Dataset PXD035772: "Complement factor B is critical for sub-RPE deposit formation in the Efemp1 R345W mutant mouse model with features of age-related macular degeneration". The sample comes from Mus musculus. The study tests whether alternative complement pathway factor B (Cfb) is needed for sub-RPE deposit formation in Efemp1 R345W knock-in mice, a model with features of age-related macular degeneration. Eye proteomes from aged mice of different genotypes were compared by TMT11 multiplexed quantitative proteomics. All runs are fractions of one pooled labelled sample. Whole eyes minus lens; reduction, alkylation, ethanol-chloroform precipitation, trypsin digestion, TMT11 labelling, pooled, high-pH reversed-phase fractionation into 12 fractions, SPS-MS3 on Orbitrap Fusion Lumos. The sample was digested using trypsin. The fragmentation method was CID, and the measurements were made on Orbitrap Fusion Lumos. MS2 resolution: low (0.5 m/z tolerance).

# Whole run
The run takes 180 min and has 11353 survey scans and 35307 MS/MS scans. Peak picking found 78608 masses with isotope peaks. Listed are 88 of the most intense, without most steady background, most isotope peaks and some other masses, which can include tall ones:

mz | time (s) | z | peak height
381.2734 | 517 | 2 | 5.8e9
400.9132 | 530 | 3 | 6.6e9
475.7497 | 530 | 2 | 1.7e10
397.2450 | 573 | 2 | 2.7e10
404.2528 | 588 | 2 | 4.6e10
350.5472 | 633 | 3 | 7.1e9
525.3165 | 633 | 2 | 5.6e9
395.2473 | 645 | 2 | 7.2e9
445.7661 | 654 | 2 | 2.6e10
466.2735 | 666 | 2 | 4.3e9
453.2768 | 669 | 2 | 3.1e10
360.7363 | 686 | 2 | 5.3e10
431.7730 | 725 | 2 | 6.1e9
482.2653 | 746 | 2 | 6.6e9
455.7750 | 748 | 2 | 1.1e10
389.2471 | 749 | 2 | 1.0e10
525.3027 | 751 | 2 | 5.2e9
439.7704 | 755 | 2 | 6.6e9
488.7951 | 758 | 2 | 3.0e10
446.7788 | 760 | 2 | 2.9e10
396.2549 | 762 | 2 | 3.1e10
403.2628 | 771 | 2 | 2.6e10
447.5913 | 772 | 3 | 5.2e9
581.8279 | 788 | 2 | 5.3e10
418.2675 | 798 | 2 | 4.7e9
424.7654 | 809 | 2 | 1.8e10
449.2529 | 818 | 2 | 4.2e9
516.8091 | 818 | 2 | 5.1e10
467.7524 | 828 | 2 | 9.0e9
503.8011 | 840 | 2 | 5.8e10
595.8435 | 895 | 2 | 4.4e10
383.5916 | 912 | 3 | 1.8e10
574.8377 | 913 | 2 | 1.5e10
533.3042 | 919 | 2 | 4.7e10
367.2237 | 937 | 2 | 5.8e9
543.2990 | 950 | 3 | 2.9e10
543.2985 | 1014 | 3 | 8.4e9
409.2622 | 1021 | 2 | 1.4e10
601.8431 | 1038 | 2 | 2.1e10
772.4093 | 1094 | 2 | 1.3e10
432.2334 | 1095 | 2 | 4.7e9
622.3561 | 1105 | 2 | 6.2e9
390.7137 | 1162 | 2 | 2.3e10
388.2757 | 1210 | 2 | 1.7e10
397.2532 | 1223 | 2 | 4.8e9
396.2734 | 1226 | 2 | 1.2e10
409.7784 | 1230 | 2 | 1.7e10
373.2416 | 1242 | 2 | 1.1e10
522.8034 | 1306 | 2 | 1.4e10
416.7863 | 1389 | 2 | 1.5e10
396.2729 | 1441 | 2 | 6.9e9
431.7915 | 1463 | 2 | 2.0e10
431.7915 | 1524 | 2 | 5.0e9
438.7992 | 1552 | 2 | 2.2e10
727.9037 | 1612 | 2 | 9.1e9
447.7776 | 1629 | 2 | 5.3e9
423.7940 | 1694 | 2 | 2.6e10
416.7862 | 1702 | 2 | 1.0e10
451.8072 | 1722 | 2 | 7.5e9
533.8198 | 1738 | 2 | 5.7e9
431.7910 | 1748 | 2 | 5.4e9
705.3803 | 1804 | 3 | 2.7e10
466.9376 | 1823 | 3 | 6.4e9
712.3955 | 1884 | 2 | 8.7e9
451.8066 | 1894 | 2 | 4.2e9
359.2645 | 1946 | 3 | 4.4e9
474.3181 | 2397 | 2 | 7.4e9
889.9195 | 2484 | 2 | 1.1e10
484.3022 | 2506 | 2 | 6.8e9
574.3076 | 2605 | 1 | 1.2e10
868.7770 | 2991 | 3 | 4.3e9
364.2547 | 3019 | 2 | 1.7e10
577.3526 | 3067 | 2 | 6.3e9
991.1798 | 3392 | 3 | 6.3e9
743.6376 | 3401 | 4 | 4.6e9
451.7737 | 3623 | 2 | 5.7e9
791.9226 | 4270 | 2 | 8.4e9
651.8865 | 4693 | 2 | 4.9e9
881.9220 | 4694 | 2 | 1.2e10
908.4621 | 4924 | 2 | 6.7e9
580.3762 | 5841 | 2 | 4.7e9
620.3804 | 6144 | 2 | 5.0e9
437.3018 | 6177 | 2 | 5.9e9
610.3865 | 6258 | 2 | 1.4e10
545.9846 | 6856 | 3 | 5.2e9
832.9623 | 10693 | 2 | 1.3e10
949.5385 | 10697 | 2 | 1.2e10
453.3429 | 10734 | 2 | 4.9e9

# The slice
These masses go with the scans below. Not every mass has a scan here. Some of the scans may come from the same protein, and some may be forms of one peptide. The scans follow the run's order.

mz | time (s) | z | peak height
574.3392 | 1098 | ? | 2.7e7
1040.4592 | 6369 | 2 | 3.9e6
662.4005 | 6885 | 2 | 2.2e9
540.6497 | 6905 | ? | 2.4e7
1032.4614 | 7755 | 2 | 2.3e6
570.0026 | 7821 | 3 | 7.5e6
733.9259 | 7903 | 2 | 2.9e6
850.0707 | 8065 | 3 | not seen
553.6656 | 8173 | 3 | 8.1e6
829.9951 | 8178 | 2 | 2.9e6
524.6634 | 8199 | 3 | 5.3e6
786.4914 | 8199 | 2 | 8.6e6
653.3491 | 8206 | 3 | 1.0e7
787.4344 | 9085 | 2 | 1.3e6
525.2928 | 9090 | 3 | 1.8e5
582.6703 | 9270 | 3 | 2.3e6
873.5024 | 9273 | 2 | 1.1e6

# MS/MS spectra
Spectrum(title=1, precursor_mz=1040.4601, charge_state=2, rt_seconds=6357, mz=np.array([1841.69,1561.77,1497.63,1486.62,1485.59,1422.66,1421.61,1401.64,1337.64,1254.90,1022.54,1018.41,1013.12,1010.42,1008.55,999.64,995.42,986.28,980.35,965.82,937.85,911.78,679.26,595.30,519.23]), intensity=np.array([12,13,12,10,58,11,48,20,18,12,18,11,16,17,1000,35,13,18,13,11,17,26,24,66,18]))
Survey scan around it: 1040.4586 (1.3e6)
Marked peaks: 519.23 = b2 | 595.30 = y5 | 679.26 = b3 | 980.35 = b6 | 1401.64 = y12 | 1485.59 = b10 | 1486.62 = b10+i
Possible peptides: {"[TMT6plex]-C[Carbamidomethyl]EC[Carbamidomethyl]PM[Oxidation]GYNLDYTGVR": "probable, 90%"}

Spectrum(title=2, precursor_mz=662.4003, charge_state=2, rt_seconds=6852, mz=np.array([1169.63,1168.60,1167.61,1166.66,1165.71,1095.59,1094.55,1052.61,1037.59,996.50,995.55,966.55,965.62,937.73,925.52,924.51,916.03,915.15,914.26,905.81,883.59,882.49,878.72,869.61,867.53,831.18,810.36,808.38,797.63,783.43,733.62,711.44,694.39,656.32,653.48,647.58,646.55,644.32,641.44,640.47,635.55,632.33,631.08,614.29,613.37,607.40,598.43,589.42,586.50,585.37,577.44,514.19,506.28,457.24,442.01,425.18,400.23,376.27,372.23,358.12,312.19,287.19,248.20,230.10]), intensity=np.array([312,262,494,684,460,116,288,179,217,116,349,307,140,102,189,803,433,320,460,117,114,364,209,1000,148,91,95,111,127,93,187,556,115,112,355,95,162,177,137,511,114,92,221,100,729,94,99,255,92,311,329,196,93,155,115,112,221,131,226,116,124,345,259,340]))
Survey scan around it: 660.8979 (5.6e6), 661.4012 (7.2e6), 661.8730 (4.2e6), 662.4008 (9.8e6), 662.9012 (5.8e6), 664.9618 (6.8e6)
Marked peaks: 287.19 = b1 | 312.19 = y3-NH3 | 372.23 = a2 | 400.23 = b2 | 457.24 = b3 | 514.19 = b4 | 585.37 = a5 | 598.43 = y6 | 613.37 = b5 | 614.29 = b5+i | 653.48 = prec-H2O^2 | 694.39 = y7-NH3 | 711.44 = y7 | 783.43 = b7 | 810.36 = y8 | 867.53 = y9 | 882.49 = b8 | 883.59 = b8+i | 924.51 = y10 | 925.52 = y10+i | 995.55 = b9 | 996.50 = b9+i | 1037.59 = y11 | 1052.61 = b10
Possible peptides: {"[TMT6plex]-GIGGVP[Oxidation]GVLGPR": "likely, 75%"}

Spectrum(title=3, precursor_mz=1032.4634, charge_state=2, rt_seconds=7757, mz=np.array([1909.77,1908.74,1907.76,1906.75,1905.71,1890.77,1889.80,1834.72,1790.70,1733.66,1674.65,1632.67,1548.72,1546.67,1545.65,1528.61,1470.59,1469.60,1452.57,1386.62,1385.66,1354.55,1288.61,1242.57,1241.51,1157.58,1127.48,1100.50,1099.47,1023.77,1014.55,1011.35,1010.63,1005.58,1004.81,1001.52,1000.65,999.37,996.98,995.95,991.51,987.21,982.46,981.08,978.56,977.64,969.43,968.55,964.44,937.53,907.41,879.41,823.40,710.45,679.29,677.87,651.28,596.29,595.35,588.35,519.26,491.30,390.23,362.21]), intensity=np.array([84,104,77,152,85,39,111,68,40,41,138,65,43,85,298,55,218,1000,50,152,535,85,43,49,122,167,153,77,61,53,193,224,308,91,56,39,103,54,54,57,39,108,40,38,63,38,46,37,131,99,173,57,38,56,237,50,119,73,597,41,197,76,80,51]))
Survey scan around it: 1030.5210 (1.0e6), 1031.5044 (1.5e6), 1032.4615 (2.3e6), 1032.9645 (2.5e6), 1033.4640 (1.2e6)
Relative to scan 1, this peptide measures about 15.99 Da lighter. Shared peaks include scan 1's b2, b3 and y5. Moved by the same mass: that scan's b6 to 964.44, b10 to 1469.60, y12 to 1385.66.
Marked peaks: 362.21 = a1 | 390.23 = b1 | 491.30 = a2 | 519.26 = b2 | 595.35 = y5 | 596.29 = y5+i | 651.28 = a3 | 679.29 = b3 | 710.45 = y6 | 823.40 = y7 | 879.41 = a5 | 907.41 = b5 | 937.53 = y8 | 964.44 = b6 | 1099.47 = a7 | 1100.50 = y9 | 1127.48 = b7 | 1157.58 = y10 | 1241.51 = b8 | 1242.57 = b8+i | 1288.61 = y11 | 1354.55 = b9 | 1385.66 = y12 | 1386.62 = y12+i | 1452.57 = b10-NH3 | 1469.60 = b10 | 1470.59 = b10+i | 1528.61 = y13-NH3 | 1545.65 = y13 | 1546.67 = y13+i | 1632.67 = b11 | 1674.65 = y14 | 1733.66 = b12 | 1790.70 = b13 | 1889.80 = b14 | 1890.77 = b14+i
Possible peptides: {"[TMT6plex]-C[Carbamidomethyl]EC[Carbamidomethyl]PMGYNLDYTGVR": "confident, 99%"}

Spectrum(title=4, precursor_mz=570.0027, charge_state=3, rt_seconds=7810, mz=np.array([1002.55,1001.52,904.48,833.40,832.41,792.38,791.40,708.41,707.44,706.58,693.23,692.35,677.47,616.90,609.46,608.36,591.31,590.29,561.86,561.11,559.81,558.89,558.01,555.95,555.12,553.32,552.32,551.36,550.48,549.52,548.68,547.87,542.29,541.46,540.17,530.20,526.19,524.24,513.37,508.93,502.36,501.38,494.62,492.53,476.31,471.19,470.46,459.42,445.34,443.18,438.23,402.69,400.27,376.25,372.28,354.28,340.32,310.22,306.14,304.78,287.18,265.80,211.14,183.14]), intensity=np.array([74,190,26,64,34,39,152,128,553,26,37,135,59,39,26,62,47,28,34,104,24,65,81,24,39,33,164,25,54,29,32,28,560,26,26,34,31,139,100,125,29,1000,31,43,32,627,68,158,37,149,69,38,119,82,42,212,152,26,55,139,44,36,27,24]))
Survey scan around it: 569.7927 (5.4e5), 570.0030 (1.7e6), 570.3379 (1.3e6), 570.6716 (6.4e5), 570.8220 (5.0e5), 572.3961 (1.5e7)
Marked peaks: 304.78 = b4^2 | 354.28 = b5^2 | 402.69 = b6^2 | 438.23 = b2 | 459.42 = b7^2 | 476.31 = y4 | 501.38 = y9^2 | 508.93 = b8^2 | 542.29 = y10-H2O^2 or y10-NH3^2 | 590.29 = b4-H2O | 591.31 = y5 | 608.36 = b4 | 609.46 = b4+i | 616.90 = b10^2 | 692.35 = y6 | 693.23 = y6+i | 707.44 = b5 | 708.41 = b5+i | 791.40 = y7 | 792.38 = y7+i | 904.48 = y8 | 1001.52 = y9 | 1002.55 = y9+i
Possible peptides: {"[TMT6plex]-AHLGVPIVTDSTLR": "confident, 99%"}

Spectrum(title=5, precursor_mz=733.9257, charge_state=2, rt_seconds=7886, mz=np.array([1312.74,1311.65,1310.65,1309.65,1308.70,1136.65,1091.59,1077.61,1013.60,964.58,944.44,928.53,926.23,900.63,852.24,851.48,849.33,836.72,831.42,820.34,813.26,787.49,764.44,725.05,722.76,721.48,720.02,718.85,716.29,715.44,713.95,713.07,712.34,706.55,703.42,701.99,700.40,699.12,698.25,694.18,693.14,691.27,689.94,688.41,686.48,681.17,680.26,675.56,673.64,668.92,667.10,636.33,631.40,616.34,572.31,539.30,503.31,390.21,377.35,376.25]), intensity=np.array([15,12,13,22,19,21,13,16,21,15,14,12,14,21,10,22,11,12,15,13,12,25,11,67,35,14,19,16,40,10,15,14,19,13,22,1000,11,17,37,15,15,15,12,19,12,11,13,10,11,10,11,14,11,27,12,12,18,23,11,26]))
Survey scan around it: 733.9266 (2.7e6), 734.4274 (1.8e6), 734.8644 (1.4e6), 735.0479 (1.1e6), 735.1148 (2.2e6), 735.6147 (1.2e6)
Marked peaks: 376.25 = y1 | 390.21 = b1 | 616.34 = b3 | 703.42 = b4 | 725.05 = prec-H2O^2 | 851.48 = y5
Possible peptides: {"[TMT6plex]-C[Carbamidomethyl]IISQLM[Oxidation]K[TMT6plex]": "probable, 90%"}

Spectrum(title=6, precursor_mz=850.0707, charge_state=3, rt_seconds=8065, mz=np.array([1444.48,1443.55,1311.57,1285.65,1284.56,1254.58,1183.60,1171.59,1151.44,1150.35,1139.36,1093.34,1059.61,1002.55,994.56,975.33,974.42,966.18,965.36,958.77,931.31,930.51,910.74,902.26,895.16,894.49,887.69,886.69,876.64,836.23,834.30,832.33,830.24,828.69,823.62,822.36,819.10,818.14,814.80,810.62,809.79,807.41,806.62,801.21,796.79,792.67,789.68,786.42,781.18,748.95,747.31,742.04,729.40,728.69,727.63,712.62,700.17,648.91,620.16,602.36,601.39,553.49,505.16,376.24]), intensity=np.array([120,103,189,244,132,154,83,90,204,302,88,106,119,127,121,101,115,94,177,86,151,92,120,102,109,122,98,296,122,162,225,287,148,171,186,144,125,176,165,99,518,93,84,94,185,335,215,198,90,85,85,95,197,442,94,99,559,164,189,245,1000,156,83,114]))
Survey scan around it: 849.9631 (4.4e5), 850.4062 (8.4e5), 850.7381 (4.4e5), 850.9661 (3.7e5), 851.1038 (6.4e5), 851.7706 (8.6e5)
Marked peaks: 376.24 = y1 | 553.49 = y7^2 | 601.39 = y3 | 602.36 = y3+i | 700.17 = y10^2 | 728.69 = y11^2 | 729.40 = y4 | 792.67 = y12^2 | 801.21 = b7-NH3 | 894.49 = y14^2 | 958.77 = y15^2 | 965.36 = b8 or b17-H2O^2 | 974.42 = b17^2 | 1093.34 = b9 | 1150.35 = b10 | 1151.44 = b10+i | 1443.55 = b13
Possible peptides: {"[Acetyl]-MDEQSQGM[Oxidation]QGPPVTQFQPQK[TMT6plex]": "likely, 80%", "[Acetyl]-M[Oxidation]DEQSQGMQGPPVTQFQPQK[TMT6plex]": "unlikely, 20%"}
Localization is not certain.

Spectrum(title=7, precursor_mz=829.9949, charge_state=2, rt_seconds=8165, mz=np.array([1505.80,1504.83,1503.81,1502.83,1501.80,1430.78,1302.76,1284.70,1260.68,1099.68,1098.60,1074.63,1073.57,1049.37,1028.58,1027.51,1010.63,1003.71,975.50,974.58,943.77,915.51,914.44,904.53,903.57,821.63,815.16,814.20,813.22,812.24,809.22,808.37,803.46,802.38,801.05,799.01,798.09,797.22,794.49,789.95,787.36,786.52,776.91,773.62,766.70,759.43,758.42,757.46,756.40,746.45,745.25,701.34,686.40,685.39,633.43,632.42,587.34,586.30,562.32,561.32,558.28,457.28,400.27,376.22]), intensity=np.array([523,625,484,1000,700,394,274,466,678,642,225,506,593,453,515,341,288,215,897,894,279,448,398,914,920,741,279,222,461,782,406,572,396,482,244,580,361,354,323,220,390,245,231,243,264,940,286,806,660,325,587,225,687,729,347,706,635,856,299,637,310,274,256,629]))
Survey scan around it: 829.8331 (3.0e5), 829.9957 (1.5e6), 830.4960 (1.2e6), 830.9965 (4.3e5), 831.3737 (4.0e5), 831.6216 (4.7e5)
Marked peaks: 376.22 = y1 | 400.27 = b2 | 457.28 = b3 | 561.32 = y3 | 562.32 = y3+i | 586.30 = b4 | 632.42 = y4 | 633.43 = y4+i | 685.39 = b5 | 756.40 = b6 | 903.57 = y7 | 914.44 = b8 | 974.58 = y8 | 1027.51 = b9 | 1073.57 = y9 | 1074.63 = y9+i | 1098.60 = b10
Possible peptides: {"[TMT6plex]-GLGEVAGTIAGQK[TMT6plex]": "confident, 99%"}

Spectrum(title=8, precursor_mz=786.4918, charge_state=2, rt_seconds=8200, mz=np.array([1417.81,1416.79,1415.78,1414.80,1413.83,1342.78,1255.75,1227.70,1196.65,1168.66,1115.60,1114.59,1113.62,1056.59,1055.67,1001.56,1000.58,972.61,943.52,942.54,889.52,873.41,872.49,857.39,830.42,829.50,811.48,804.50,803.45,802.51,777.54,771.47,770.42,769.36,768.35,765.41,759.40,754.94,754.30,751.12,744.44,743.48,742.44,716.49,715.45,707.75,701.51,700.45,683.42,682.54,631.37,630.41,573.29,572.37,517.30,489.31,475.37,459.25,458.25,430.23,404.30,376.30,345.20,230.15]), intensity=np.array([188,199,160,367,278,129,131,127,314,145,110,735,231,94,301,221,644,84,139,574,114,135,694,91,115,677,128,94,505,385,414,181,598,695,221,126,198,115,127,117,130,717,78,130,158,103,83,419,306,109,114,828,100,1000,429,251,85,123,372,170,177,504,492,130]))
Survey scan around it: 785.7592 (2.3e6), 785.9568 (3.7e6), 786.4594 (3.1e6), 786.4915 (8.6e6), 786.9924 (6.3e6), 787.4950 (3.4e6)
Marked peaks: 376.30 = y1 | 404.30 = b2 | 475.37 = y2 | 489.31 = a3 | 517.30 = b3 | 572.37 = y3 | 573.29 = y3+i | 630.41 = b4 | 631.37 = b4+i | 683.42 = y4-NH3 | 700.45 = y4 | 701.51 = y4+i | 715.45 = a5 | 743.48 = b5 | 744.44 = b5+i | 777.54 = prec-H2O^2 | 811.48 = y5-H2O | 829.50 = y5 | 830.42 = y5+i | 872.49 = b6 | 873.41 = b6+i | 942.54 = y6 | 943.52 = y6+i | 972.61 = a7 | 1000.58 = b7 | 1001.56 = b7+i | 1055.67 = y7 | 1056.59 = y7+i | 1168.66 = y8 | 1196.65 = b9 | 1255.75 = y9
Possible peptides: {"[TMT6plex]-SSLLIEQPVK[TMT6plex]": "confident, 99%"}

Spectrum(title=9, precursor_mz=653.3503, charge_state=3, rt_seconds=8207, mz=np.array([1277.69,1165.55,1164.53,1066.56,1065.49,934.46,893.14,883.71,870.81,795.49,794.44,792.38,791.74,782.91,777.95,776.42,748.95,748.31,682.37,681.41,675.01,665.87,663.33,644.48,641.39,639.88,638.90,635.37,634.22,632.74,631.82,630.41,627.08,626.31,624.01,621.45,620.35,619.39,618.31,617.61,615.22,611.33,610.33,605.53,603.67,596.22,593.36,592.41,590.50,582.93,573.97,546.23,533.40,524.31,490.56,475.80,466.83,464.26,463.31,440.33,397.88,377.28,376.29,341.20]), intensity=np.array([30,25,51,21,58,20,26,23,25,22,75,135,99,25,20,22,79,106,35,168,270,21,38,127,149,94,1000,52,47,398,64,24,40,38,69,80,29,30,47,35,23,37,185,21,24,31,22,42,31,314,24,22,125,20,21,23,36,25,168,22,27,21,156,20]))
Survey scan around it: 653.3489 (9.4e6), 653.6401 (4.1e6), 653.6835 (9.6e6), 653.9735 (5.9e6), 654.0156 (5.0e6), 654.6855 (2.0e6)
Marked peaks: 341.20 = y4^2 | 376.29 = y1 | 377.28 = y1+i | 440.33 = b7^2 | 463.31 = y2 | 464.26 = y2+i | 475.80 = b8^2 | 533.40 = b9^2 | 582.93 = b10^2 | 592.41 = y3-H2O | 610.33 = y3 | 611.33 = y3+i | 638.90 = b11^2 | 675.01 = b12^2 | 681.41 = y4 | 682.37 = y4+i | 748.31 = b13^2 | 776.42 = y5-H2O | 791.74 = b14^2 | 792.38 = b6 | 794.44 = y5 | 795.49 = y5+i | 1065.49 = b9 | 1066.56 = b9+i | 1164.53 = b10 | 1165.55 = b10+i | 1277.69 = b11
Possible peptides: {"[TMT6plex]-VSSMSASADVLAM[Oxidation]SK[TMT6plex]": "confident, 99%"}

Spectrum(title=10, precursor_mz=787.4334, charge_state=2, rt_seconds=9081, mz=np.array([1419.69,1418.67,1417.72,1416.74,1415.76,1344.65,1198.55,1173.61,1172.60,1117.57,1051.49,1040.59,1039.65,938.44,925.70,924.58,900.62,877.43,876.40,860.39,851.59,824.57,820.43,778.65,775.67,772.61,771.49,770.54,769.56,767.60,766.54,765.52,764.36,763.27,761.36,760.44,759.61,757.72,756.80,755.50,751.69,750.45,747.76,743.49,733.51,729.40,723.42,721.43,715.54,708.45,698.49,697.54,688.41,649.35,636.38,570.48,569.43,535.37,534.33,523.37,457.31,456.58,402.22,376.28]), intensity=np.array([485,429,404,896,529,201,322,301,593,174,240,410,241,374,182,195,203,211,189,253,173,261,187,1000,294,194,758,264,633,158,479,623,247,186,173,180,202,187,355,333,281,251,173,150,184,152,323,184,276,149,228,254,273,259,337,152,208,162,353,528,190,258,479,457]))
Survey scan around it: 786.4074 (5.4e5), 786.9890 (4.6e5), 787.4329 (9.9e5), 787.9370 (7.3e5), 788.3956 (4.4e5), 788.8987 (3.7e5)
Marked peaks: 376.28 = y1 | 402.22 = b2 | 523.37 = y2 | 636.38 = y3 | 723.42 = y4 | 750.45 = b5 | 778.65 = prec-H2O^2 | 824.57 = y5 | 938.44 = y6 or b7 | 1051.49 = b8 | 1172.60 = y8 | 1173.61 = y8+i | 1198.55 = b9
Possible peptides: {"[TMT6plex]-GDSFNTSLFK[TMT6plex]": "confident, 99%"}

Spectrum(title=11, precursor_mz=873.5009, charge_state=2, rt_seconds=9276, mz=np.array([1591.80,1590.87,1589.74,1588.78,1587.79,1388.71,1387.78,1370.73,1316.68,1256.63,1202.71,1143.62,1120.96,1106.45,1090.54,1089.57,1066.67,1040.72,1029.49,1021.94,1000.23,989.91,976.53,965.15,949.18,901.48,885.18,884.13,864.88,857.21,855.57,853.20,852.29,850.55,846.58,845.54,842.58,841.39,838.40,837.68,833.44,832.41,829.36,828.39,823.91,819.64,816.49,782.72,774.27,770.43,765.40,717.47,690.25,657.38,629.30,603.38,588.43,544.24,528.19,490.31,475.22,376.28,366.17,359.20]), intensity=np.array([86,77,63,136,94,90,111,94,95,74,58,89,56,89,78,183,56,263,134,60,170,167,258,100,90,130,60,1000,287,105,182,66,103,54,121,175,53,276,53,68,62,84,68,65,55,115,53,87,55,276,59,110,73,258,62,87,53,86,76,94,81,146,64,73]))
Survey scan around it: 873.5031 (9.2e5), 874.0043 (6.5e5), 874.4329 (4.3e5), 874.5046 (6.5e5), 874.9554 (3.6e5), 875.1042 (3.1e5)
Marked peaks: 376.28 = y1 | 490.31 = y2 | 544.24 = b3 | 603.38 = y3 | 629.30 = a4 | 657.38 = b4 | 717.47 = y4 | 770.43 = b5 | 828.39 = y5-NH3 | 845.54 = y5 | 846.58 = y5+i | 901.48 = b6 | 976.53 = y6 | 1029.49 = b7 | 1089.57 = y7 | 1090.54 = y7+i | 1143.62 = b8 | 1202.71 = y8 | 1256.63 = b9 | 1316.68 = y9 | 1370.73 = b10 | 1387.78 = y10 | 1388.71 = y10+i
Possible peptides: {"[TMT6plex]-EANLLMQNLNK[TMT6plex]": "confident, 99%"}

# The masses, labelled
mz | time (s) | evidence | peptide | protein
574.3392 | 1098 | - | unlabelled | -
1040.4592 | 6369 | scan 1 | [TMT6plex]-C[Carbamidomethyl]EC[Carbamidomethyl]PM[Oxidation]GYNLDYTGVR | Fbn2
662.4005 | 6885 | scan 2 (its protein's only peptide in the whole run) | [TMT6plex]-GIGGVP[Oxidation]GVLGPR (uncertain) | Col8a1, if the peptide is right (rests on one peptide)
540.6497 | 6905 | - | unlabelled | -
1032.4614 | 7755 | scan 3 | [TMT6plex]-C[Carbamidomethyl]EC[Carbamidomethyl]PMGYNLDYTGVR | Fbn2
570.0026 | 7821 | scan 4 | [TMT6plex]-AHLGVPIVTDSTLR | Stxbp1
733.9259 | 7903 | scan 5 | [TMT6plex]-C[Carbamidomethyl]IISQLM[Oxidation]K[TMT6plex] | Rigi
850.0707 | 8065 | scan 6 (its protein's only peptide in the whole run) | [Acetyl]-MDEQSQGM[Oxidation]QGPPVTQFQPQK[TMT6plex] (site uncertain) | Nek7 (rests on one peptide)
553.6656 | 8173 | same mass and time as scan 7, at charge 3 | [TMT6plex]-GLGEVAGTIAGQK[TMT6plex] | Mettl3
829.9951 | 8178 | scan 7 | [TMT6plex]-GLGEVAGTIAGQK[TMT6plex] | Mettl3
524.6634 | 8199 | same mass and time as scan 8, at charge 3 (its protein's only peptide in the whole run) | [TMT6plex]-SSLLIEQPVK[TMT6plex] | Phc3 (rests on one peptide)
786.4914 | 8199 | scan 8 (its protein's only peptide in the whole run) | [TMT6plex]-SSLLIEQPVK[TMT6plex] | Phc3 (rests on one peptide)
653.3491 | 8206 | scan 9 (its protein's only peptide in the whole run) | [TMT6plex]-VSSMSASADVLAM[Oxidation]SK[TMT6plex] | Uqcrfs1 (rests on one peptide)
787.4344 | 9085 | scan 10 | [TMT6plex]-GDSFNTSLFK[TMT6plex] | Sec23a (or a close relative)
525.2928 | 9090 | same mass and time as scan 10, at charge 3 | [TMT6plex]-GDSFNTSLFK[TMT6plex] | Sec23a (or a close relative)
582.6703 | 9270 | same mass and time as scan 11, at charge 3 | [TMT6plex]-EANLLMQNLNK[TMT6plex] | Txlnb
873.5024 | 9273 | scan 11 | [TMT6plex]-EANLLMQNLNK[TMT6plex] | Txlnb